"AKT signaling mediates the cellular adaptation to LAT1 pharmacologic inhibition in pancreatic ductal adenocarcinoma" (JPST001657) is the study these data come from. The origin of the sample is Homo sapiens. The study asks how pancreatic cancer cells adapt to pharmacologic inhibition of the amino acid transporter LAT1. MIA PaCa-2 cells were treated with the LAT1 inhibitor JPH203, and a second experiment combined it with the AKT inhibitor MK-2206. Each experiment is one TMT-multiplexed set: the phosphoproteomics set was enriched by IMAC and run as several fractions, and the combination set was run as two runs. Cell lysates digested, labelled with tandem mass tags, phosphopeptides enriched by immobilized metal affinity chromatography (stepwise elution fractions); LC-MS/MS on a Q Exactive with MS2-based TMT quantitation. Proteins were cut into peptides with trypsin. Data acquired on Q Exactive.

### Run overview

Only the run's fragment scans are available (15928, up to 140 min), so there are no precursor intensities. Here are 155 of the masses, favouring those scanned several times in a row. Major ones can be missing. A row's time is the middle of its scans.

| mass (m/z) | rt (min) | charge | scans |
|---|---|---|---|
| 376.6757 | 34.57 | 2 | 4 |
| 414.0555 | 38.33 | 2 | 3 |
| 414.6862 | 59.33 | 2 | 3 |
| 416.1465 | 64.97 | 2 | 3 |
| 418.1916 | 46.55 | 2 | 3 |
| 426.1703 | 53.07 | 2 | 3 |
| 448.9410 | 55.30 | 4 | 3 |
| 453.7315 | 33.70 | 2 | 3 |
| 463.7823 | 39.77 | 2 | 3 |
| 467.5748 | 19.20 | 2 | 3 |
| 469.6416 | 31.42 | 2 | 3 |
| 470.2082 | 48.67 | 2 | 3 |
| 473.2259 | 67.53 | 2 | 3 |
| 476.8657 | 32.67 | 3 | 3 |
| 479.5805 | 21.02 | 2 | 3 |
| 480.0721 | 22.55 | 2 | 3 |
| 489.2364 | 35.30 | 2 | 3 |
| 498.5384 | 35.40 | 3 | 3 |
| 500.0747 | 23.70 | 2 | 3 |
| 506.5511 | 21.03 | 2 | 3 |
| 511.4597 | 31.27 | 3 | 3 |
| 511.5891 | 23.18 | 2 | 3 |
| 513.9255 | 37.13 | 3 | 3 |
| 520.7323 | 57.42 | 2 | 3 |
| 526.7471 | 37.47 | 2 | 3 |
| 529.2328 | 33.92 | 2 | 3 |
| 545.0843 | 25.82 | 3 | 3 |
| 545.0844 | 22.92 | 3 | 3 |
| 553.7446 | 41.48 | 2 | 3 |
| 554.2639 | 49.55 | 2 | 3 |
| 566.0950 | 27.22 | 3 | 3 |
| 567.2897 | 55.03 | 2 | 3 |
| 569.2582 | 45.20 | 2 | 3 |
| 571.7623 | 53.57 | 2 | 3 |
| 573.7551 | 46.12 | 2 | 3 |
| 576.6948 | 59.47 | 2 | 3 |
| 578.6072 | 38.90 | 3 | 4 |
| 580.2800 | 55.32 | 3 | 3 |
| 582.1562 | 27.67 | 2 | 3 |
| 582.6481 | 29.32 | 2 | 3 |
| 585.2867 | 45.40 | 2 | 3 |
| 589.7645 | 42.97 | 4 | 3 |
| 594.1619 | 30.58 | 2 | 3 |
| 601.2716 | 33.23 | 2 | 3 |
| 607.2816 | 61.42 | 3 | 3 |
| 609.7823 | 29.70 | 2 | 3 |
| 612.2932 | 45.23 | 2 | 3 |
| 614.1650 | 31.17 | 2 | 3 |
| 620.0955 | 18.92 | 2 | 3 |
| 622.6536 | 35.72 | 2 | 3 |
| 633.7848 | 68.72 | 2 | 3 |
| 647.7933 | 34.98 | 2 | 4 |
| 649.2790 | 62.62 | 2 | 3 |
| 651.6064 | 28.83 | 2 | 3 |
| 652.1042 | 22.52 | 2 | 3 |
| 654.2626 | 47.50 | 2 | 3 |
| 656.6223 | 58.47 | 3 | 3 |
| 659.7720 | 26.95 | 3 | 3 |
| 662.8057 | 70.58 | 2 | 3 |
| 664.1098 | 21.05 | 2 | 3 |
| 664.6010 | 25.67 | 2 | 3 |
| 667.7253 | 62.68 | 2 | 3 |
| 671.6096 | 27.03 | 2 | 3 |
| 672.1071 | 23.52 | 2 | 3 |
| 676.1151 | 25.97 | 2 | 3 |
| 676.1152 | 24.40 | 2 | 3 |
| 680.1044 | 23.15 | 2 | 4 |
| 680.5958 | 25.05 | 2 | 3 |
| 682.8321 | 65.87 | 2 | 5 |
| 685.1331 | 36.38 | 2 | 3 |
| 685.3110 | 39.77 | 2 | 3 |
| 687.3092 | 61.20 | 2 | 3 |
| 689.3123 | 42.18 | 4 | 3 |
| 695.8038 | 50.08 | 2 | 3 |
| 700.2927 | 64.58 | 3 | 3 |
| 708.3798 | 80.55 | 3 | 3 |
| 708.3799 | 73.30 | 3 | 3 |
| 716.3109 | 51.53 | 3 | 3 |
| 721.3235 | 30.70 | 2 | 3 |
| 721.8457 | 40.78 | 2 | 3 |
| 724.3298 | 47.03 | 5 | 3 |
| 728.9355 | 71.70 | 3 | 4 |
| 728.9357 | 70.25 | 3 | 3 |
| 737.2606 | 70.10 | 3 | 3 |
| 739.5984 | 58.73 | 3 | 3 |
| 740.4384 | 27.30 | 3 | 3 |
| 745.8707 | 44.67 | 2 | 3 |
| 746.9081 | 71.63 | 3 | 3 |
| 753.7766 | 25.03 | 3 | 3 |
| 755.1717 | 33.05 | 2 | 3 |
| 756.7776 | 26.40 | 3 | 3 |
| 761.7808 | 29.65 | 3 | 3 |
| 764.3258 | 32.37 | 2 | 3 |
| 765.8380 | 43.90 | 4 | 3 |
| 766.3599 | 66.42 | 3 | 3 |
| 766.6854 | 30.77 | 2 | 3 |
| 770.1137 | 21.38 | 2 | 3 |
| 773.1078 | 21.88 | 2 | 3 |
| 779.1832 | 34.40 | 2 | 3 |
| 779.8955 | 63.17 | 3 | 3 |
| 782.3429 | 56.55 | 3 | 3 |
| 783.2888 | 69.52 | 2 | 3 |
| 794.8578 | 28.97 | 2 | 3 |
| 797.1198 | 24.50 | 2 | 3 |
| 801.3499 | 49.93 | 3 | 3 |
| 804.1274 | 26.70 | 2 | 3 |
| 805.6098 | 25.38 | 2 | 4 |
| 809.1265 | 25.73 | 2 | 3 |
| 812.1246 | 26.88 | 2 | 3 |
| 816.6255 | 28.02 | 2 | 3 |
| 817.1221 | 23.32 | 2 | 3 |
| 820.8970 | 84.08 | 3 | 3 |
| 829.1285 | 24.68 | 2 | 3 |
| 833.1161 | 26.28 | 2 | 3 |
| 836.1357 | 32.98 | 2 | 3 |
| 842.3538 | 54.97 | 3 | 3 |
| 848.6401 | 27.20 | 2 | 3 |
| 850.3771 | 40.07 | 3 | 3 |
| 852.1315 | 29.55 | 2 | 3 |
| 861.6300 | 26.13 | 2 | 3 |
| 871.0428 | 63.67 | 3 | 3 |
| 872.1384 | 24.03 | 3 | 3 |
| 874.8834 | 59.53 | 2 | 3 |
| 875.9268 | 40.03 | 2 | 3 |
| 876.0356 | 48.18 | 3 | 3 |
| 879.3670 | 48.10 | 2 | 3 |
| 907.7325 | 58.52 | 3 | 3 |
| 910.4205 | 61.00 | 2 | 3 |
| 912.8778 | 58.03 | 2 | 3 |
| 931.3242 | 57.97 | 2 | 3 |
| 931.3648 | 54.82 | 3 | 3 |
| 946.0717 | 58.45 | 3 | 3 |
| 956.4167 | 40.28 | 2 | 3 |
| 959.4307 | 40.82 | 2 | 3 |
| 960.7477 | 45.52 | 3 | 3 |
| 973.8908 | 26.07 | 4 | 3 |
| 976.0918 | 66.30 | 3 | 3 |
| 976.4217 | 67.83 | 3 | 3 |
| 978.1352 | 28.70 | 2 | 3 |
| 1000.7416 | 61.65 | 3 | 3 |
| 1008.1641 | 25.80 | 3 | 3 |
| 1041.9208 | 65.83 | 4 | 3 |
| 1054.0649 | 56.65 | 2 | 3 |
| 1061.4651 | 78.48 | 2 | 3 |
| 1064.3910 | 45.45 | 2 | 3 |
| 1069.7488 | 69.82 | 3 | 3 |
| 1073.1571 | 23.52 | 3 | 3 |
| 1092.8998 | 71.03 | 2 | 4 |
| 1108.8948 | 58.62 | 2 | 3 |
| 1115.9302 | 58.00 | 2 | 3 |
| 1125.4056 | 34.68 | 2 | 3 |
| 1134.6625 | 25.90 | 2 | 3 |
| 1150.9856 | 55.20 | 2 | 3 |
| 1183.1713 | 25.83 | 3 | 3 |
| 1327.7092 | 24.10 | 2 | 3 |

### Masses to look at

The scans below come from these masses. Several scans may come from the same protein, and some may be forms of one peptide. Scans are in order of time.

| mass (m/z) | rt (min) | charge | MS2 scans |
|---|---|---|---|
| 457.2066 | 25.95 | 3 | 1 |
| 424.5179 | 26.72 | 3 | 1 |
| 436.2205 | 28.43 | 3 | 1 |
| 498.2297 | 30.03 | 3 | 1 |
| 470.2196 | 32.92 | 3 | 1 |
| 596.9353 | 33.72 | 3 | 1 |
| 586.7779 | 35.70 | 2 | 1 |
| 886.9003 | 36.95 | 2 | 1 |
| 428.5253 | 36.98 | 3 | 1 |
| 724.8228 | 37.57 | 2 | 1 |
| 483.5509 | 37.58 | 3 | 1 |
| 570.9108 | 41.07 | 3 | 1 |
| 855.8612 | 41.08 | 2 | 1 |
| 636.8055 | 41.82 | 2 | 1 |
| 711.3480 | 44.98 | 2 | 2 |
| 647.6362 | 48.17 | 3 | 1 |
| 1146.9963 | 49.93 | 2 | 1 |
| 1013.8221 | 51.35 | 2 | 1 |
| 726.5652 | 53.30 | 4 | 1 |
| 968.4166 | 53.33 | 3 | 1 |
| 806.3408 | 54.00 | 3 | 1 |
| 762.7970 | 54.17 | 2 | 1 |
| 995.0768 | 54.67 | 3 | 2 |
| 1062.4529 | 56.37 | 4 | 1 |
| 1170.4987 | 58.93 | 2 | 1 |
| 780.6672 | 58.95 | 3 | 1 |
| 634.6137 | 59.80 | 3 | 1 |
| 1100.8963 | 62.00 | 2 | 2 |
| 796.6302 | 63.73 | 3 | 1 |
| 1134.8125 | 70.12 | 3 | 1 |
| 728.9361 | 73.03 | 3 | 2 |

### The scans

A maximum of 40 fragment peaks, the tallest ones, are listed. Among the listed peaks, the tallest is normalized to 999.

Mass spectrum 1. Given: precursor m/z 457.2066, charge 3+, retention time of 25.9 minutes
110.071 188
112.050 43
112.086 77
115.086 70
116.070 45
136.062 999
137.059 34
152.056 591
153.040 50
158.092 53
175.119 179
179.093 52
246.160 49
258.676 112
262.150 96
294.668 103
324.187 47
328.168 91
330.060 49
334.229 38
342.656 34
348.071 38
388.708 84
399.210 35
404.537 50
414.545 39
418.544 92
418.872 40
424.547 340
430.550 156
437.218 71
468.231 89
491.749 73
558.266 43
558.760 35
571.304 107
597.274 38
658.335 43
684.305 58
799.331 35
Identified fragments: 110.071 H immonium, 112.086 R-NH3 immonium, 158.092 y1-NH3, 175.119 y1, 262.150 y2, 294.668 b3(2+), 342.656 y6-H3PO4(2+), 399.210 y3, 424.547 prec-H3PO4(3+), 437.218 b6-H3PO4(2+), 468.231 y4-H3PO4, 571.304 b3-NH3, 597.274 y5-H3PO4, 658.335 b4-NH3, 684.305 y6-H3PO4, 799.331 y7-H3PO4
Candidate: (tmt)-SRDSES(ph)HSR, 98%
From: Scaffold attachment factor B1 (SAFB, Q15424)

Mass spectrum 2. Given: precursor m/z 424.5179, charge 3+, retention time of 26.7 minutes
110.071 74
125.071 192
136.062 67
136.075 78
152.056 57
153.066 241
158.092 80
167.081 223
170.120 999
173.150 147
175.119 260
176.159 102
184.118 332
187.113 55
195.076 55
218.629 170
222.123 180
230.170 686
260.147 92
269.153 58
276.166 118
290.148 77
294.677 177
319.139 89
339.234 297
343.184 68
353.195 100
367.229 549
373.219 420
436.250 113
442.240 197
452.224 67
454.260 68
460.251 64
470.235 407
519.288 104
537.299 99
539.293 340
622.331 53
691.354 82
Identified fragments: 110.071 H immonium, 158.092 y1-NH3, 175.119 y1, 184.118 b1(2+), 187.113 y3(2+), 218.629 b2-H2O(2+), 230.170 whole tag, 269.153 b3-H3PO4(2+), 276.166 y2, 319.139 y5(2+), 339.234 a1, 367.229 b1, 373.219 y3, 436.250 b2-H2O, 442.240 y4-H3PO4, 454.260 b2, 537.299 b3-H3PO4, 539.293 y5-H3PO4
Candidate: (tmt)-HST(ph)PS(ph)PTR, 80% / (tmt)-HS(ph)TPS(ph)PTR, 15%
The doubt is over which residue is modified.
From: E3 SUMO-protein ligase RanBP2 (RANBP2, P49792)

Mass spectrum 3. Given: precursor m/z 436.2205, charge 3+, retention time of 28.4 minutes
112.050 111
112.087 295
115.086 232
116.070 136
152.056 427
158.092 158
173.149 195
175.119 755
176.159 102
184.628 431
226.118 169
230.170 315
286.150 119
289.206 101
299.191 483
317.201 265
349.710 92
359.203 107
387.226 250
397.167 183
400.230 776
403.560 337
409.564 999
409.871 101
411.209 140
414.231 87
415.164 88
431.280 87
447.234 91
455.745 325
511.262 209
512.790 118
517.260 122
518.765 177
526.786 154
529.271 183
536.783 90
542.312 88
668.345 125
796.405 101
Identified fragments: 112.087 R-NH3 immonium, 158.092 y1-NH3, 175.119 y1, 230.170 whole tag, 286.150 y2-NH3, 397.167 b1, 400.230 y3, 403.560 prec-H3PO4(3+), 447.234 y7-NH3(2+), 455.745 y7(2+), 511.262 y4-H2O, 529.271 y4, 668.345 y5-NH3, 796.405 y6-NH3
Candidate: (tmt)-S(ph)PQREPQR, 99%
From: Serine/threonine-protein kinase PAK 4 (PAK4, O96013)

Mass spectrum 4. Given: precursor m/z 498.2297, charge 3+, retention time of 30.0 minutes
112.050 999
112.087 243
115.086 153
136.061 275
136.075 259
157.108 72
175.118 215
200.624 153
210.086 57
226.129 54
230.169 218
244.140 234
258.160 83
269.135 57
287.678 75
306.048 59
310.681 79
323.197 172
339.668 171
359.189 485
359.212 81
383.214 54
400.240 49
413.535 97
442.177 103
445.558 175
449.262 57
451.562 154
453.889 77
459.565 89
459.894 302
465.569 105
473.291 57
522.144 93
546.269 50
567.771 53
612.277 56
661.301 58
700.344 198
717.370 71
Identified fragments: 112.087 R-NH3 immonium, 136.075 Y immonium, 157.108 y1-H2O, 175.118 y1, 200.624 y3-H3PO4(2+), 230.169 whole tag, 244.140 y2-H3PO4, 258.160 b2(2+), 339.668 y5-H3PO4(2+), 359.189 b4(2+), 359.212 b1, 400.240 y3-H3PO4, 465.569 prec-H3PO4(3+), 567.771 b7-NH3(2+), 700.344 b4-NH3, 717.370 b4
Candidate: (tmt)-ERSDYDRS(ph)R, 99%
From: Serrate RNA effector molecule homolog (SRRT, Q9BXP5)

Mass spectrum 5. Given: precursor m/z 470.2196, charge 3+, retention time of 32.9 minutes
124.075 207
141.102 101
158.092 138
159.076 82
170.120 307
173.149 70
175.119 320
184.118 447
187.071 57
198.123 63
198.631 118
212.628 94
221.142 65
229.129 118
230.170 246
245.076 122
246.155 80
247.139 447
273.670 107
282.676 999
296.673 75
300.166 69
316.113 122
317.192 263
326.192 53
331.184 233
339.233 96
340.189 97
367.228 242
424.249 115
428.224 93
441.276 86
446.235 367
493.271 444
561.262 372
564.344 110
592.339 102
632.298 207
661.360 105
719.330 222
Identified fragments: 158.092 y1-NH3, 159.076 int(SA), 175.119 y1, 184.118 b1(2+), 187.071 int(AD), 212.628 b2(2+), 229.129 y2-NH3, 230.170 whole tag, 245.076 int(DE), 246.155 y2, 247.139 b3-H3PO4(2+), 296.673 b4-H3PO4(2+), 300.166 y3-NH3, 316.113 int(ADE), 317.192 y3, 339.233 a1, 340.189 b5-H3PO4(2+), 367.228 b1, 424.249 b2, 428.224 y4-H2O, 446.235 y4, 493.271 b3-H3PO4, 561.262 y5, 592.339 b4-H3PO4, 632.298 y6, 719.330 y7
Candidate: (tmt)-HGS(ph)VSADEAAR, 99%
From: Ceroid-lipofuscinosis neuronal protein 6 (CLN6, Q9NWW5)

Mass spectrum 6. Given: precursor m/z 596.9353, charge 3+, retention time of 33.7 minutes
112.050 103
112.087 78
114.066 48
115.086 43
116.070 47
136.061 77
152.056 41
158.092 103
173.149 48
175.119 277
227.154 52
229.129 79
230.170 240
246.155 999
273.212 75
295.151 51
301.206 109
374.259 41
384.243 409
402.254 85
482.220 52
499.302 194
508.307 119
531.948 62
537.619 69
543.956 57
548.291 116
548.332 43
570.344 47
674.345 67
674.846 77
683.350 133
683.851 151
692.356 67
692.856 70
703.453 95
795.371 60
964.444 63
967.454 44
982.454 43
Identified fragments: 112.087 R-NH3 immonium, 158.092 y1-NH3, 175.119 y1, 229.129 y2-NH3, 230.170 whole tag, 246.155 y2, 273.212 a1, 301.206 b1, 374.259 a2, 384.243 b2-H2O, 402.254 b2, 499.302 b3, 570.344 b4
Candidate: (tmt)-ATPAQT(ph)PRS(ph)EDAR, 80% / (tmt)-AT(ph)PAQT(ph)PRSEDAR, 10% / (tmt)-AT(ph)PAQTPRS(ph)EDAR, 5%
The doubt is over which residue is modified.
From: DNA replication licensing factor MCM4 (MCM4, P33991)

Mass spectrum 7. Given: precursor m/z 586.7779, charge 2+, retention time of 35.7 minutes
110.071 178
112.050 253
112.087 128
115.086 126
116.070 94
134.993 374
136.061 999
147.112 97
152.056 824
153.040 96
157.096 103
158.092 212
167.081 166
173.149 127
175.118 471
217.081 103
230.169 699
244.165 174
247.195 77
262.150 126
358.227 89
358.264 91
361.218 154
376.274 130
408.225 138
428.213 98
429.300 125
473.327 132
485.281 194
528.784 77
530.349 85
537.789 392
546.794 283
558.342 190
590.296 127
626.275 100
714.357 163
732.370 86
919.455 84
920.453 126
Identified fragments: 112.087 R-NH3 immonium, 158.092 y1-NH3, 175.118 y1, 230.169 whole tag, 485.281 y5-H3PO4, 537.789 prec-H3PO4(2+), 590.296 b4
Candidate: (tmt)-STGDGT(ph)LGR, 45% / other, 55%
From: Leucine-rich repeat flightless-interacting protein 1 (LRRFIP1, Q32MZ4), if the peptide is right

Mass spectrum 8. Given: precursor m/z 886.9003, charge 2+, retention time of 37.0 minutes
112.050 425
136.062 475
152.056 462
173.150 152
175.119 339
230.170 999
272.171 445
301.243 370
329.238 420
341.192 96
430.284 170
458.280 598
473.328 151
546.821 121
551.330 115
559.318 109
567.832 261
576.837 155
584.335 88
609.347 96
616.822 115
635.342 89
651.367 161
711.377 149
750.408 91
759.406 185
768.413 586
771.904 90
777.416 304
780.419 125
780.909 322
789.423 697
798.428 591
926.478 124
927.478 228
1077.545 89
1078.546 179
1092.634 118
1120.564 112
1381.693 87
Identified fragments: 175.119 y1, 230.170 whole tag, 272.171 y2, 301.243 a1, 329.238 b1, 341.192 y3-H3PO4, 430.284 a2, 458.280 b2, 651.367 y6-H3PO4, 711.377 b5-H2O, 926.478 b7-H3PO4
Candidate: (tmt)-VEPSSQS(ph)PGRS(ph)PR, 85% / (tmt)-VEPS(ph)SQSPGRS(ph)PR, 5% / (tmt)-VEPSS(ph)QSPGRS(ph)PR, 5%
The doubt is over which residue is modified.
From: ELKS/Rab6-interacting/CAST family member 1 (ERC1, Q8IUD2)

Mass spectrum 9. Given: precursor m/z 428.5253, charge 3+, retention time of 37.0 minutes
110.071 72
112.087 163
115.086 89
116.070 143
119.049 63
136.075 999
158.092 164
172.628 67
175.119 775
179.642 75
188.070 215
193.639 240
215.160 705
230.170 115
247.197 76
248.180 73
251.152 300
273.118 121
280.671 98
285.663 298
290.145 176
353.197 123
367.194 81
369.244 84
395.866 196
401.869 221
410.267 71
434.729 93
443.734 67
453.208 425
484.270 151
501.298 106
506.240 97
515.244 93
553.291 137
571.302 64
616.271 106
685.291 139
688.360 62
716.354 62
Identified fragments: 112.087 R-NH3 immonium, 136.075 Y immonium, 158.092 y1-NH3, 175.119 y1, 193.639 b1(2+), 230.170 whole tag, 251.152 b2(2+), 273.118 y2-NH3, 285.663 b3-H3PO4(2+), 290.145 y2, 367.194 b4-H3PO4(2+), 395.866 prec-H3PO4(3+), 453.208 y3, 484.270 b2-NH3, 501.298 b2, 506.240 b6-H3PO4(2+), 616.271 y4, 685.291 y5-H3PO4
Candidate: (tmt)-RDS(ph)YYDR, 98%
From: Transformer-2 protein homolog alpha (TRA2A, Q13595)

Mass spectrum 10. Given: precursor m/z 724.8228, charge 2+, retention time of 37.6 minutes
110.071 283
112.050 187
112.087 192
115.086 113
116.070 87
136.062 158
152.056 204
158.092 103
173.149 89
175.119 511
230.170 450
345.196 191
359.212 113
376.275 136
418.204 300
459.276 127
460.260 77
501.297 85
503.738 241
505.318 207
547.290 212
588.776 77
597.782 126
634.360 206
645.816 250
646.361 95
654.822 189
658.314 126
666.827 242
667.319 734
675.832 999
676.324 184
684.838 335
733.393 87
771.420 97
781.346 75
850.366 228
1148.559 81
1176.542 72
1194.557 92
Identified fragments: 112.087 R-NH3 immonium, 158.092 y1-NH3, 175.119 y1, 230.170 whole tag, 345.196 b1, 418.204 y4, 501.297 b2, 503.738 y9-H3PO4(2+), 588.776 b9-H3PO4(2+), 675.832 prec-H3PO4(2+), 781.346 y7, 850.366 y8-H3PO4, 1176.542 b9-H3PO4
Candidate: (tmt)-DRS(ph)FSEGGER, 95%
From: mRNA decay activator protein ZFP36L1 (ZFP36L1, Q07352)

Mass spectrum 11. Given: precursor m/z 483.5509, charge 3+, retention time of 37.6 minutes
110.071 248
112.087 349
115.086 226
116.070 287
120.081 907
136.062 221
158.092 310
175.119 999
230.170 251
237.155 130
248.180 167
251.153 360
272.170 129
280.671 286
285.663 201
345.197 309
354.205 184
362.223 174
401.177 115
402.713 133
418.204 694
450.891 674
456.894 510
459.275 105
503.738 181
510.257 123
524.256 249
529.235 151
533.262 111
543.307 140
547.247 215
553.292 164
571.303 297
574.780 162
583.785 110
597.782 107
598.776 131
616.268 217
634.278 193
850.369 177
The same neutral mass as scan 10, at another charge and at about the same time. Shared peaks include that scan's b1, y1 and y4.
Identified fragments: 112.087 R-NH3 immonium, 120.081 F immonium, 158.092 y1-NH3, 175.119 y1, 230.170 whole tag, 251.153 b2(2+), 285.663 b3-H3PO4(2+), 345.197 b1, 401.177 y4-NH3, 402.713 b5-H3PO4(2+), 418.204 y4, 450.891 prec-H3PO4(3+), 503.738 y9-H3PO4(2+), 524.256 b8-H3PO4(2+), 529.235 y5-H2O, 547.247 y5, 616.268 y6-H2O, 634.278 y6, 850.369 y8-H3PO4
Candidate: (tmt)-DRS(ph)FSEGGER, 80% / (tmt)-DRSFS(ph)EGGER, 20%
The doubt is over which residue is modified.
From: mRNA decay activator protein ZFP36L1 (ZFP36L1, Q07352)

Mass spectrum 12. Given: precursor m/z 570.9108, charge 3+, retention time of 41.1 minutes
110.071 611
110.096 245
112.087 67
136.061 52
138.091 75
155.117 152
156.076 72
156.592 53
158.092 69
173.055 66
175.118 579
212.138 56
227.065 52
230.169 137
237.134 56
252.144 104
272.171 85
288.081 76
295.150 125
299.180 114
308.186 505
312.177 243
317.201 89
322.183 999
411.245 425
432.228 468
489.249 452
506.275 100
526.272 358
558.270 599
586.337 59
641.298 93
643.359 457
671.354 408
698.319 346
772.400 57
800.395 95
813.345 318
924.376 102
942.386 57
Identified fragments: 110.071 H immonium, 112.087 R-NH3 immonium, 156.592 y2(2+), 158.092 y1-NH3, 173.055 int(DG), 175.118 y1, 230.169 whole tag, 237.134 int(VH), 288.081 int(DGD), 295.150 y2-NH3, 312.177 y2, 317.201 b1, 411.245 y3, 432.228 b2, 489.249 b3, 526.272 y4, 558.270 b4-H3PO4, 641.298 y5, 671.354 b5-H3PO4, 698.319 y6, 800.395 b6-H3PO4, 813.345 y7, 924.376 y8-H2O, 942.386 y8
Candidate: (tmt)-SDGS(ph)LEDGDDVHR, 99%
From: Serine incorporator 1 (SERINC1, Q9NRX5)

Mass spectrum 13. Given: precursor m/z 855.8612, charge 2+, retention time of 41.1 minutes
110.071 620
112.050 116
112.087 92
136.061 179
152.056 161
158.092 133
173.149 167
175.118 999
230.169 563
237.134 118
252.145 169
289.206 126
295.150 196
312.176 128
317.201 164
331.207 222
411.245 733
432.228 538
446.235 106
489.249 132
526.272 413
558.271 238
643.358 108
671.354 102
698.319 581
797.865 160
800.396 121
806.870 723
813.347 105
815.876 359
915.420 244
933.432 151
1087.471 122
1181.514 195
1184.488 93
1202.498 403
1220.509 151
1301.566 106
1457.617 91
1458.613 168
The same neutral mass as scan 12, in a different charge state and at about the same time. Recurring here: scan 12's b2, b3, y1, y2, y3, y4, y6 and y7.
Identified fragments: 110.071 H immonium, 112.087 R-NH3 immonium, 158.092 y1-NH3, 175.118 y1, 230.169 whole tag, 237.134 int(VH), 289.206 a1, 295.150 y2-NH3, 312.176 y2, 317.201 b1, 411.245 y3, 432.228 b2, 489.249 b3, 526.272 y4, 558.271 b4-H3PO4, 671.354 b5-H3PO4, 698.319 y6, 800.396 b6-H3PO4, 806.870 prec-H3PO4(2+), 813.347 y7, 915.420 b7-H3PO4, 1087.471 b9-H3PO4, 1181.514 y11-H3PO4, 1202.498 b10-H3PO4, 1301.566 b11-H3PO4
Candidate: (tmt)-SDGS(ph)LEDGDDVHR, 99%
From: Serine incorporator 1 (SERINC1, Q9NRX5)

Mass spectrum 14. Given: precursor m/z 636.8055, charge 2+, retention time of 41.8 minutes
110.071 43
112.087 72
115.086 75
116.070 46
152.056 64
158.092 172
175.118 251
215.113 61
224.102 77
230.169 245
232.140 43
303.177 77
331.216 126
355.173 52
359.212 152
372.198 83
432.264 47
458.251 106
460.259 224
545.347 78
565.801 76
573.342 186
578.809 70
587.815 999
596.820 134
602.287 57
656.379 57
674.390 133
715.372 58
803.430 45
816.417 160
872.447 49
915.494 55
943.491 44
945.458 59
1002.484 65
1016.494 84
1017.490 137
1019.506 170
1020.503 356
Identified fragments: 112.087 R-NH3 immonium, 158.092 y1-NH3, 175.118 y1, 215.113 y2-NH3, 230.169 whole tag, 232.140 y2, 303.177 y3, 331.216 a1, 359.212 b1, 372.198 y4-H3PO4, 432.264 a2, 460.259 b2, 545.347 a3, 573.342 b3, 587.815 prec-H3PO4(2+), 602.287 y6-H3PO4, 656.379 b4-H2O, 674.390 b4, 715.372 y7-H3PO4, 803.430 b5, 816.417 y8-H3PO4, 872.447 b6-H3PO4, 943.491 b7-H3PO4
Candidate: (tmt)-ETITES(ph)AGR, 99%
From: Calcium load-activated calcium channel (TMCO1, Q9UM00)

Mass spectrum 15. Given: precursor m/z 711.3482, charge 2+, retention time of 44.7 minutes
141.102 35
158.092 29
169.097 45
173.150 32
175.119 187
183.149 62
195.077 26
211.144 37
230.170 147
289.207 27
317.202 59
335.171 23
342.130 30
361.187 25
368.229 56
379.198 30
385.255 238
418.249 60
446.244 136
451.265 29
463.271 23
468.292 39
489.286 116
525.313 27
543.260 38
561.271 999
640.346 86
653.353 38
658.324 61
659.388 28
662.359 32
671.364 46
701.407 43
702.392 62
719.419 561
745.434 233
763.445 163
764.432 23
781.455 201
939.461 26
Identified fragments: 158.092 y1-NH3, 175.119 y1, 183.149 int(PI-CO), 211.144 int(PI), 230.170 whole tag, 289.207 a1, 317.202 b1, 342.130 int(EDP), 368.229 y3-NH3, 385.255 y3, 418.249 a2, 446.244 b2, 468.292 y4-H3PO4, 543.260 b3-H2O, 561.271 b3, 658.324 b4, 662.359 prec-H3PO4(2+), 763.445 y7-H3PO4, 939.461 b7-H3PO4
Candidate: (tmt)-SEDPPTT(ph)PIR, 95%
From: TP53-binding protein 1 (TP53BP1, Q12888)

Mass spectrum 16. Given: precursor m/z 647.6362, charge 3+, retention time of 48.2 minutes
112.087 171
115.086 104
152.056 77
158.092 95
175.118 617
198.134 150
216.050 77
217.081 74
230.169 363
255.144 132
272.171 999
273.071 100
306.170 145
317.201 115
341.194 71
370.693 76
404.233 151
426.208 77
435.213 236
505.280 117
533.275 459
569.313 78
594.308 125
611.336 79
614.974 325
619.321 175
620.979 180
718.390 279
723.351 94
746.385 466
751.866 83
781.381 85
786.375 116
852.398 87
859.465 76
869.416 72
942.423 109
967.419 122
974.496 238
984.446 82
Identified fragments: 112.087 R-NH3 immonium, 158.092 y1-NH3, 175.118 y1, 217.081 int(SE), 230.169 whole tag, 255.144 y2-NH3, 272.171 y2, 306.170 y6-H3PO4(2+), 317.201 b1, 341.194 y3-H3PO4, 370.693 y7-H3PO4(2+), 404.233 b2, 435.213 y8-H3PO4(2+), 505.280 a3, 533.275 b3, 611.336 y6-H3PO4, 614.974 prec-H3PO4(3+), 718.390 a5, 746.385 b5, 751.866 b12(2+), 786.375 b13-H3PO4(2+), 859.465 b6, 869.416 y8-H3PO4, 974.496 b7, 984.446 y9-H3PO4
Candidate: (tmt)-SSENVLDEEGGRS(ph)PR, 99%
From: Microtubule-associated serine/threonine-protein kinase 3 (MAST3, O60307)

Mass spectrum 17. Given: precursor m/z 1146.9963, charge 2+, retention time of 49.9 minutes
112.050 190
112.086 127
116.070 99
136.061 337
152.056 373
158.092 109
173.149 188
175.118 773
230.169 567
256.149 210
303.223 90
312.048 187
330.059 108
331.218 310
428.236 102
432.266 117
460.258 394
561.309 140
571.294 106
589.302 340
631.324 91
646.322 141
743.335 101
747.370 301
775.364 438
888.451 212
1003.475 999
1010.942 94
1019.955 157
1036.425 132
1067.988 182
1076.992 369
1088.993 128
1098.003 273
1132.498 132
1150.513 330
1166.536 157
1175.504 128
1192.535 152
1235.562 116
Identified fragments: 112.086 R-NH3 immonium, 158.092 y1-NH3, 175.118 y1, 230.169 whole tag, 303.223 a1, 331.218 b1, 428.236 y3-NH3, 432.266 a2, 460.258 b2, 561.309 a3, 571.294 b3-H2O, 589.302 b3, 631.324 y5, 646.322 b4, 743.335 y6-NH3, 747.370 a5, 775.364 b5, 888.451 b6, 1003.475 b7, 1010.942 b16-H3PO4(2+), 1098.003 prec-H3PO4(2+), 1166.536 b8, 1192.535 y10-H3PO4, 1235.562 b9-H3PO4
Candidate: (tmt)-TEEGEIDYS(ph)AEEGENRR, 99%
From: Heterogeneous nuclear ribonucleoprotein L-like (HNRNPLL, Q8WVV9)

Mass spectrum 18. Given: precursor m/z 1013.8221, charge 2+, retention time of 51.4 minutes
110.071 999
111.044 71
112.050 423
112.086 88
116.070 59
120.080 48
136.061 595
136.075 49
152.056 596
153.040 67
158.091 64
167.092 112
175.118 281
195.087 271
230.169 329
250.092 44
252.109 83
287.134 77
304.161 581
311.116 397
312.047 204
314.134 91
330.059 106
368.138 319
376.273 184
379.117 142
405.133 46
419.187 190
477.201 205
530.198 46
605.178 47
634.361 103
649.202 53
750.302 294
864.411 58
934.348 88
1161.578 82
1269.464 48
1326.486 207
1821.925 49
Identified fragments: 110.071 H immonium, 112.086 R-NH3 immonium, 120.080 F immonium, 136.075 Y immonium, 158.091 y1-NH3, 167.092 int(HG-CO), 175.118 y1, 195.087 int(HG), 252.109 int(GHG), 287.134 y2-NH3, 304.161 y2, 311.116 b2, 368.138 b3, 419.187 y3, 750.302 y6-H3PO4
Candidate: (ac)-MHGHGGYDS(ph)DFS(ph)DDER, 45% / (ac)-MHGHGGY(ph)DSDFS(ph)DDER, 40% / other, 15%
The doubt is over which residue is modified.
From: Protein FRA10AC1 (FRA10AC1, Q70Z53)

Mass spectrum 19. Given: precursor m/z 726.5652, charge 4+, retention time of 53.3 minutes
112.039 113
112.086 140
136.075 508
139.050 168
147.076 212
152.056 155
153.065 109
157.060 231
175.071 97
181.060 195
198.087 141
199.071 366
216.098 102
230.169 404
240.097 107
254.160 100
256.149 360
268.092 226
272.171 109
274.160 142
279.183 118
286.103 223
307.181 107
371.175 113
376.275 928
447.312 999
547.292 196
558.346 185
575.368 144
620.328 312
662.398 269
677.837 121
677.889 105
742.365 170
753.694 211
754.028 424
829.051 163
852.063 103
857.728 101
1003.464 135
Identified fragments: 112.086 R-NH3 immonium, 136.075 Y immonium, 147.076 int(SS-CO), 157.060 int(SS-H2O), 175.071 int(SS), 198.087 int(SQ-H2O), 199.071 b2-H2O, 216.098 int(SQ), 230.169 whole tag, 254.160 int(PR), 286.103 b3-H2O, 376.275 y1, 447.312 y2, 558.346 y3-NH3, 575.368 y3, 620.328 y8(2+), 662.398 y4, 677.837 y9(2+), 742.365 y10(2+), 753.694 y16(3+), 754.028 y16(3+)+i, 1003.464 y14(2+)
Candidate: (ac)-SSSSSS(ph)PRETYEEDREYESQAK(tmt), 30% / (ac)-SS(ph)SSSSPRETYEEDREYESQAK(tmt), 20% / (ac)-S(ph)SSSSSPRETYEEDREYESQAK(tmt), 20% / (ac)-SSS(ph)SSSPRETYEEDREYESQAK(tmt), 5% / other, 25%
The doubt is over which residue is modified.
From: Heterogeneous nuclear ribonucleoprotein L-like (HNRNPLL, Q8WVV9), if the peptide is right

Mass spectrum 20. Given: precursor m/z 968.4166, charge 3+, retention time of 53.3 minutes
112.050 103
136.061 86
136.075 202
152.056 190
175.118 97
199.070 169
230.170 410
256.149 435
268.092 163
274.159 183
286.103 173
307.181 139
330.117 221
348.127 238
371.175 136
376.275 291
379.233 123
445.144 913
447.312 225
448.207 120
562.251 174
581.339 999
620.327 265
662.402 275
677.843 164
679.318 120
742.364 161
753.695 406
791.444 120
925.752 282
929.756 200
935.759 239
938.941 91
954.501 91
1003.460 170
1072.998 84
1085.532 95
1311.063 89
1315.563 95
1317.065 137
Identified fragments: 136.075 Y immonium, 199.070 b2-H2O, 230.170 whole tag, 286.103 b3-H2O, 376.275 y1, 447.312 y2, 620.327 y8(2+), 662.402 y4, 677.843 y9(2+), 742.364 y10(2+), 791.444 y5, 935.759 prec-H3PO4(3+), 938.941 y13(2+), 954.501 y6, 1003.460 y14(2+), 1072.998 y15-NH3(2+)
Candidate: (ac)-SSSSSS(ph)PRETYEEDREYESQAK(tmt), 25% / (ac)-SS(ph)SSSSPRETYEEDREYESQAK(tmt), 25% / (ac)-SSS(ph)SSSPRETYEEDREYESQAK(tmt), 15% / (ac)-S(ph)SSSSSPRETYEEDREYESQAK(tmt), 10% / other, 25%
The doubt is over which residue is modified.
From: Heterogeneous nuclear ribonucleoprotein L-like (HNRNPLL, Q8WVV9), if the peptide is right

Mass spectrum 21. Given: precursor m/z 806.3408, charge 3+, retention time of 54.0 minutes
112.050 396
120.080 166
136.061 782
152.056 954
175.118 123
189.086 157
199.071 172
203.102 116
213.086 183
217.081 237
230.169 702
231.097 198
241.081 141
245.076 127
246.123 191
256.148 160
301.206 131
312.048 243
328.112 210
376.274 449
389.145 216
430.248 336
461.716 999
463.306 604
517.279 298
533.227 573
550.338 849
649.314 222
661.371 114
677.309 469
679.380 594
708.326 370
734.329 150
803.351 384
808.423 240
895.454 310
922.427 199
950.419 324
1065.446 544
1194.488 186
Identified fragments: 120.080 F immonium, 189.086 int(ES-CO), 199.071 int(ES-H2O), 203.102 int(ET-CO), 213.086 int(ET-H2O), 217.081 int(ES), 230.169 whole tag, 231.097 int(ET), 245.076 int(DE), 301.206 b1, 376.274 y1, 430.248 b2, 463.306 y2, 517.279 b3, 550.338 y3, 649.314 a4, 661.371 y4-H2O, 677.309 b4, 679.380 y4, 734.329 b5, 803.351 b6-H3PO4, 808.423 y5, 895.454 y6, 950.419 b7-H3PO4, 1065.446 b8-H3PO4, 1194.488 b9-H3PO4
Candidate: (tmt)-AESC(cam)GS(ph)FDETESEESSK(tmt), 99%
From: Sorting nexin-24 (SNX24, Q9Y343)

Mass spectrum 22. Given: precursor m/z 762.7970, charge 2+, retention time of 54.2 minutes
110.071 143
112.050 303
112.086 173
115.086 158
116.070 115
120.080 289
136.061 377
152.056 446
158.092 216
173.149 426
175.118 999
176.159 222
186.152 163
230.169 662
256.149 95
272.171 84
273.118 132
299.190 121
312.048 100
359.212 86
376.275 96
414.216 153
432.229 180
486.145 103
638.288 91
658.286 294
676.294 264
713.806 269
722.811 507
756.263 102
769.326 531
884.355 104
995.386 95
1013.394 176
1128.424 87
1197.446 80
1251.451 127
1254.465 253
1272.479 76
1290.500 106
Identified fragments: 112.086 R-NH3 immonium, 120.080 F immonium, 158.092 y1-NH3, 175.118 y1, 230.169 whole tag, 273.118 y2-NH3, 414.216 b2-H3PO4, 638.288 y5, 658.286 b4-H3PO4, 713.806 prec-H3PO4(2+), 756.263 b4, 769.326 y6, 884.355 y7, 995.386 y8-H2O, 1013.394 y8, 1128.424 y9
Candidate: (tmt)-S(ph)DEDMSNFDR, 99%
From: Prostaglandin E synthase 3 (PTGES3, Q15185)

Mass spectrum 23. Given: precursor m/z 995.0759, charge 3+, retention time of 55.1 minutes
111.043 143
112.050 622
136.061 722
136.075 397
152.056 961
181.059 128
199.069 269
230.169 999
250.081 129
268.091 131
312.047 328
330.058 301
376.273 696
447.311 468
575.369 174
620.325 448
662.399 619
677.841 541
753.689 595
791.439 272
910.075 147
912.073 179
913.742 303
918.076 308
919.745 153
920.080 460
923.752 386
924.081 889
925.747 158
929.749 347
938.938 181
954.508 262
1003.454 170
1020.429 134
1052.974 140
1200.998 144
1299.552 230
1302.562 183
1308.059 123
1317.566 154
Identified fragments: 136.075 Y immonium, 199.069 b2-H3PO4, 230.169 whole tag, 376.273 y1, 447.311 y2, 575.369 y3, 620.325 y8(2+), 662.399 y4, 677.841 y9(2+), 791.439 y5, 938.938 y13(2+), 954.508 y6, 1003.454 y14(2+)
Candidate: (ac)-S(ph)SSSSS(ph)PRETYEEDREYESQAK(tmt), 15% / (ac)-SSSSS(ph)S(ph)PRETYEEDREYESQAK(tmt), 10% / (ac)-SS(ph)SSSS(ph)PRETYEEDREYESQAK(tmt), 10% / (ac)-S(ph)SS(ph)SSSPRETYEEDREYESQAK(tmt), 5% / other, 60%
The doubt is over which residue is modified.
From: Heterogeneous nuclear ribonucleoprotein L-like (HNRNPLL, Q8WVV9), if the peptide is right

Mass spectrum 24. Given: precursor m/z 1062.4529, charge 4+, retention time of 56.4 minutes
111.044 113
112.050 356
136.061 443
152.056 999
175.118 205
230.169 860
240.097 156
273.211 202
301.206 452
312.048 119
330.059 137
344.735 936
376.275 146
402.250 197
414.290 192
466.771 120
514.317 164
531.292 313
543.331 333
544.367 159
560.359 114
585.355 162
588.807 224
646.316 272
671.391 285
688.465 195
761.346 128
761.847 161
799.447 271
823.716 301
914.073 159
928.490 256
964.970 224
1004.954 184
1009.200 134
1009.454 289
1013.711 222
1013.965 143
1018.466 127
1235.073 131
Identified fragments: 175.118 y1, 230.169 whole tag, 273.211 a1, 301.206 b1, 344.735 y4(2+), 402.250 y5(2+), 414.290 b2, 466.771 y6(2+), 531.292 y7(2+), 543.331 b3, 588.807 y8(2+), 646.316 y9(2+), 671.391 b4, 688.465 y4, 761.346 y11(2+), 761.847 y11(2+)+i, 799.447 b5, 928.490 b6
Candidate: (tmt)-ALEQQEAES(ph)DS(ph)SDTEEK(tmt)DDDDDDEEDVGK(tmt)R, 20% / (tmt)-ALEQQEAES(ph)DSS(ph)DTEEK(tmt)DDDDDDEEDVGK(tmt)R, 20% / (tmt)-ALEQQEAESDS(ph)S(ph)DTEEK(tmt)DDDDDDEEDVGK(tmt)R, 15% / (tmt)-ALEQQEAES(ph)DSSDT(ph)EEK(tmt)DDDDDDEEDVGK(tmt)R, 15% / other, 30%
The doubt is over which residue is modified.
From: Protein MAK16 homolog (MAK16, Q9BXY0), if the peptide is right

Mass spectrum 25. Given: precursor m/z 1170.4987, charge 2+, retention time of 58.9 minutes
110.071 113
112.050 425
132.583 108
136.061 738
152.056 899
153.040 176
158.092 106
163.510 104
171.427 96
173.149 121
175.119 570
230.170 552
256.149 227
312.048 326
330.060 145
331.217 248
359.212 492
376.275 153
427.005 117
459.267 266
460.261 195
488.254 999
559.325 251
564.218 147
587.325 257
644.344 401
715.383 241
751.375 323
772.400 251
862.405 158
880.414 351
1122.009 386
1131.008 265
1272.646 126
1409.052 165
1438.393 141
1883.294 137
Identified fragments: 158.092 y1-NH3, 175.119 y1, 230.170 whole tag, 331.217 a1, 359.212 b1, 459.267 y5, 460.261 a2, 488.254 b2, 559.325 a3, 587.325 b3, 644.344 b4, 715.383 b5, 751.375 y7, 772.400 b6, 862.405 y8-H2O, 880.414 y8
Candidate: (tmt)-EEVGAGYNS(ph)EDEYEAAAAR, 65% / (tmt)-EEVGAGY(ph)NSEDEYEAAAAR, 35%
The doubt is over which residue is modified.
From: OTU domain-containing protein 5 (OTUD5, Q96G74)

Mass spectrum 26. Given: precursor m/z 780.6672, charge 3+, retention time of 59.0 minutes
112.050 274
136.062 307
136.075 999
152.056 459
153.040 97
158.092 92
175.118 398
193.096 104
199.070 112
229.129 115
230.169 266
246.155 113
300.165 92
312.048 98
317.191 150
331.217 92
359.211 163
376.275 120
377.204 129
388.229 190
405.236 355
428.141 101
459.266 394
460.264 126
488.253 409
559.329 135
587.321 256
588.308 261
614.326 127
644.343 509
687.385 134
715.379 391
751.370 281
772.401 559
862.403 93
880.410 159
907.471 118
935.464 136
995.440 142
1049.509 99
Identified fragments: 136.075 Y immonium, 158.092 y1-NH3, 175.118 y1, 229.129 y2-NH3, 230.169 whole tag, 246.155 y2, 300.165 y3-NH3, 317.191 y3, 331.217 a1, 359.211 b1, 388.229 y4, 459.266 y5, 460.264 a2, 488.253 b2, 559.329 a3, 587.321 b3, 588.308 y6, 644.343 b4, 687.385 a5, 715.379 b5, 751.370 y7, 772.401 b6, 862.403 y8-H2O, 880.410 y8, 907.471 a7, 935.464 b7, 995.440 y9, 1049.509 b8
Candidate: (tmt)-EEVGAGYNS(ph)EDEYEAAAAR, 99%
From: OTU domain-containing protein 5 (OTUD5, Q96G74)

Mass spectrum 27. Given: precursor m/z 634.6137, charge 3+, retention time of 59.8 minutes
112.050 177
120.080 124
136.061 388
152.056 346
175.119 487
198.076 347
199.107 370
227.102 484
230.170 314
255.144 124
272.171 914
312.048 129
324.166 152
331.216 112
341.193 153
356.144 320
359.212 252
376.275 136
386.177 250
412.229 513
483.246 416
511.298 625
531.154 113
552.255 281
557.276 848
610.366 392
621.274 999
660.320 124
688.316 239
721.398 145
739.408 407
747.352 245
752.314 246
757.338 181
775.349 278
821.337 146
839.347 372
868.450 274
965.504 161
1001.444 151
Identified fragments: 175.119 y1, 199.107 int(PE-CO), 227.102 int(PE), 230.170 whole tag, 255.144 y2-NH3, 272.171 y2, 331.216 a1, 341.193 y3-H3PO4, 356.144 int(PEE), 359.212 b1, 412.229 y4-H3PO4, 511.298 y5-H3PO4, 557.276 b3-CH4SO, 610.366 y6-H3PO4, 621.274 b3, 688.316 b4-CH4SO, 739.408 y7-H3PO4, 752.314 b4, 775.349 b5-CH4SO, 821.337 b5-H2O, 839.347 b5, 868.450 y8-H3PO4, 965.504 y9-H3PO4, 1001.444 b7-CH4SO
Candidate: (tmt)-EM(ox)DMSPEEVVAS(ph)PR, 99%
From: E3 ubiquitin-protein ligase TRIM32 (TRIM32, Q13049)

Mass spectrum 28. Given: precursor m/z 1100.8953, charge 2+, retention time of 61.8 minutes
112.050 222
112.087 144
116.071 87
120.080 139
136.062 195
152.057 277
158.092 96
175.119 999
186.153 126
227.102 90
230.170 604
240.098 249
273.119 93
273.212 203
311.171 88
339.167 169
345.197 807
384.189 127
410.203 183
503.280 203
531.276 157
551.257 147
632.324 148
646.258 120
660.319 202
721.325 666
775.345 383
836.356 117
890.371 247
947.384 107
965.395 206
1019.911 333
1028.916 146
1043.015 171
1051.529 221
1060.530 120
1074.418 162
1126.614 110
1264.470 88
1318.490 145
Identified fragments: 112.087 R-NH3 immonium, 120.080 F immonium, 158.092 y1-NH3, 175.119 y1, 230.170 whole tag, 273.119 y2-NH3, 345.197 b1, 503.280 a2, 531.276 b2, 551.257 y4, 632.324 a3, 660.319 b3, 721.325 y6-CH4SO, 775.345 b4, 836.356 y7-CH4SO, 890.371 b5, 965.395 y8-CH4SO, 1074.418 b7-H3PO4, 1318.490 b9-H3PO4
Candidate: (tmt)-DWEDDS(ph)DEDM(ox)SNFDR, 95%
From: Prostaglandin E synthase 3 (PTGES3, Q15185)

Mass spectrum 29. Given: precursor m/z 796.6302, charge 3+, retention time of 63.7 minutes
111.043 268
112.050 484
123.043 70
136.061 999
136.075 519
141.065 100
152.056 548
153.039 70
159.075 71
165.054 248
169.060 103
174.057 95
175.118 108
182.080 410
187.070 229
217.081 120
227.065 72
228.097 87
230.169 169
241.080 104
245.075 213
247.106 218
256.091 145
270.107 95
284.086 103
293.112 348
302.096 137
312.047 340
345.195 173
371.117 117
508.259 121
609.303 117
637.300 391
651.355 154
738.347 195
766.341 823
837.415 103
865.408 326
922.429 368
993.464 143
Identified fragments: 136.075 Y immonium, 182.080 y1, 230.169 whole tag, 284.086 int(DGE-H2O), 293.112 y2-H2O, 302.096 int(DGE), 345.195 b1, 508.259 b2, 609.303 a3, 637.300 b3, 738.347 a4, 766.341 b4, 837.415 a5, 865.408 b5, 922.429 b6, 993.464 b7
Candidate: (tmt)-DYEEVGADS(ph)ADGEDEGEEY, 90%
From: Tubulin alpha-1C chain (TUBA1C, Q9BQE3)

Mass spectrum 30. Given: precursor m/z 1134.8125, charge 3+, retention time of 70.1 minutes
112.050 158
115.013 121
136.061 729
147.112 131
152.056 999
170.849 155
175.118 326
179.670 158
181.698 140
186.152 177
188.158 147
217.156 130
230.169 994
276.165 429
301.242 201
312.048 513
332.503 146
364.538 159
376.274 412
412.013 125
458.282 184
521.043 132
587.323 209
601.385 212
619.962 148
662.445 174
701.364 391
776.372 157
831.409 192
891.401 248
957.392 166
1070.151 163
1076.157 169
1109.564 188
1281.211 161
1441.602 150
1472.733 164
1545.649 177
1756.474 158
Identified fragments: 175.118 y1, 230.169 whole tag, 276.165 y2, 301.242 a1, 458.282 b2, 587.323 b3, 701.364 b4, 776.372 y6, 831.409 y13-H3PO4(2+), 891.401 y7, 1545.649 b12-H3PO4
Candidate: (tmt)-VEENPDADS(ph)DFDAK(tmt)SS(ph)ADDEIEETR, 45% / (tmt)-VEENPDADS(ph)DFDAK(tmt)S(ph)SADDEIEETR, 45%
The doubt is over which residue is modified.
From: Nuclear speckle splicing regulatory protein 1 (NSRP1, Q9H0G5)

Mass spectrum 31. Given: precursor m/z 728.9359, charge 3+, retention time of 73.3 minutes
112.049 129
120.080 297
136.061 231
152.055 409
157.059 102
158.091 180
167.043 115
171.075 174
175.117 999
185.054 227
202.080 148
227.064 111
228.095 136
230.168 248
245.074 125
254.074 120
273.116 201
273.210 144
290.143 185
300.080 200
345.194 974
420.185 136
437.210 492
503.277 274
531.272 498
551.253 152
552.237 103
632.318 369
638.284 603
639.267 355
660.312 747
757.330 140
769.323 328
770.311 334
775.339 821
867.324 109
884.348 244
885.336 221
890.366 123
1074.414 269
Against scan 28, this peptide measures about 15.99 Da lighter. The peaks in common include scan 28's b1, b2, b3, b4, b5, y1 and y4.
Identified fragments: 120.080 F immonium, 158.091 y1-NH3, 175.117 y1, 202.080 int(SN), 227.064 int(ED-H2O), 230.168 whole tag, 245.074 int(ED), 273.116 y2-NH3, 290.143 y2, 345.194 b1, 420.185 y3-NH3, 437.210 y3, 503.277 a2, 531.272 b2, 551.253 y4, 632.318 a3, 638.284 y5, 660.312 b3, 757.330 b4-H2O, 769.323 y6, 775.339 b4, 867.324 y7-NH3, 884.348 y7, 890.366 b5, 1074.414 b7-H3PO4
Candidate: (tmt)-DWEDDS(ph)DEDMSNFDR, 99%
From: Prostaglandin E synthase 3 (PTGES3, Q15185)

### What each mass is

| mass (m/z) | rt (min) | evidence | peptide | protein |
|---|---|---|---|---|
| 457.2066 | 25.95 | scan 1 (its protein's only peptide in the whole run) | (tmt)-SRDSES(ph)HSR | SAFB (rests on one peptide) |
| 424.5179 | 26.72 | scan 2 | (tmt)-HST(ph)PS(ph)PTR (site uncertain) | RANBP2 |
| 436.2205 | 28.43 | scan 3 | (tmt)-S(ph)PQREPQR | PAK4 |
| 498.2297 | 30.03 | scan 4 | (tmt)-ERSDYDRS(ph)R | SRRT |
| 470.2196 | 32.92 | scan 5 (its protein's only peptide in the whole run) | (tmt)-HGS(ph)VSADEAAR | CLN6 (rests on one peptide) |
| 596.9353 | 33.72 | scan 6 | (tmt)-ATPAQT(ph)PRS(ph)EDAR (site uncertain) | MCM4 |
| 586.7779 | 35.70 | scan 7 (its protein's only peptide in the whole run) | (tmt)-STGDGT(ph)LGR (only a guess) | LRRFIP1, if the peptide is right (rests on one peptide) |
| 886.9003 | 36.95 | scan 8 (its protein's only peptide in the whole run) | (tmt)-VEPSSQS(ph)PGRS(ph)PR (site uncertain) | ERC1 (rests on one peptide) |
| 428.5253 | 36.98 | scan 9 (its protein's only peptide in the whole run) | (tmt)-RDS(ph)YYDR | TRA2A (rests on one peptide) |
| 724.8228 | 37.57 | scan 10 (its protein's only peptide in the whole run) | (tmt)-DRS(ph)FSEGGER | ZFP36L1 (rests on one peptide) |
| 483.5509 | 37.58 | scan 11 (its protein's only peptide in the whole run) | (tmt)-DRS(ph)FSEGGER (site uncertain) | ZFP36L1 (rests on one peptide) |
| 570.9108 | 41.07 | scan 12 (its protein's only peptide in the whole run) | (tmt)-SDGS(ph)LEDGDDVHR | SERINC1 (rests on one peptide) |
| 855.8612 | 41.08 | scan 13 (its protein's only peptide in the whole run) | (tmt)-SDGS(ph)LEDGDDVHR | SERINC1 (rests on one peptide) |
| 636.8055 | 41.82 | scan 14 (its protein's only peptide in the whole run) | (tmt)-ETITES(ph)AGR | TMCO1 (rests on one peptide) |
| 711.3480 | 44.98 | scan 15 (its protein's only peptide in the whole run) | (tmt)-SEDPPTT(ph)PIR | TP53BP1 (rests on one peptide) |
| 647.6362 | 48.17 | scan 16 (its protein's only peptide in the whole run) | (tmt)-SSENVLDEEGGRS(ph)PR | MAST3 (rests on one peptide) |
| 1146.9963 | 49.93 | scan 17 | (tmt)-TEEGEIDYS(ph)AEEGENRR | HNRNPLL |
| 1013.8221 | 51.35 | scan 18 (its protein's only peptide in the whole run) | (ac)-MHGHGGYDS(ph)DFS(ph)DDER (site uncertain) | FRA10AC1 (rests on one peptide) |
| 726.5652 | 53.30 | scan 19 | (ac)-SSSSSS(ph)PRETYEEDREYESQAK(tmt) (only a guess) | HNRNPLL, if the peptide is right |
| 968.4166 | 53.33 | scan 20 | (ac)-SSSSSS(ph)PRETYEEDREYESQAK(tmt) (only a guess) | HNRNPLL, if the peptide is right |
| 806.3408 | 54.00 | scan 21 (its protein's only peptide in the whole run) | (tmt)-AESC(cam)GS(ph)FDETESEESSK(tmt) | SNX24 (rests on one peptide) |
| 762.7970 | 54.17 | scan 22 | (tmt)-S(ph)DEDMSNFDR | PTGES3 |
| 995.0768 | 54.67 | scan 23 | (ac)-S(ph)SSSSS(ph)PRETYEEDREYESQAK(tmt) (only a guess) | HNRNPLL, if the peptide is right |
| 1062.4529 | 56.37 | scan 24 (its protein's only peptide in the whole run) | (tmt)-ALEQQEAES(ph)DS(ph)SDTEEK(tmt)DDDDDDEEDVGK(tmt)R (only a guess) | MAK16, if the peptide is right (rests on one peptide) |
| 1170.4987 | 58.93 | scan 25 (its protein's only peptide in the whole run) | (tmt)-EEVGAGYNS(ph)EDEYEAAAAR (site uncertain) | OTUD5 (rests on one peptide) |
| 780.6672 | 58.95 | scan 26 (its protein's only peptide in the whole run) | (tmt)-EEVGAGYNS(ph)EDEYEAAAAR | OTUD5 (rests on one peptide) |
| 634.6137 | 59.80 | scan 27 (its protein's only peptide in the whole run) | (tmt)-EM(ox)DMSPEEVVAS(ph)PR | TRIM32 (rests on one peptide) |
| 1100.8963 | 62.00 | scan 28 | (tmt)-DWEDDS(ph)DEDM(ox)SNFDR | PTGES3 |
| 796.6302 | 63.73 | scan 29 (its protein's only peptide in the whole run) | (tmt)-DYEEVGADS(ph)ADGEDEGEEY | TUBA1C (rests on one peptide) |
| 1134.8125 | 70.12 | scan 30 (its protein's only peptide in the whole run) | (tmt)-VEENPDADS(ph)DFDAK(tmt)SS(ph)ADDEIEETR (site uncertain) | NSRP1 (rests on one peptide) |
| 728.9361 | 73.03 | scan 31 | (tmt)-DWEDDS(ph)DEDMSNFDR | PTGES3 |

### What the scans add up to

- Scans 22, 28 and 31: 2 peptides of Prostaglandin E synthase 3 (PTGES3, Q15185). These scans cover residues 108-122 of its 160 residues.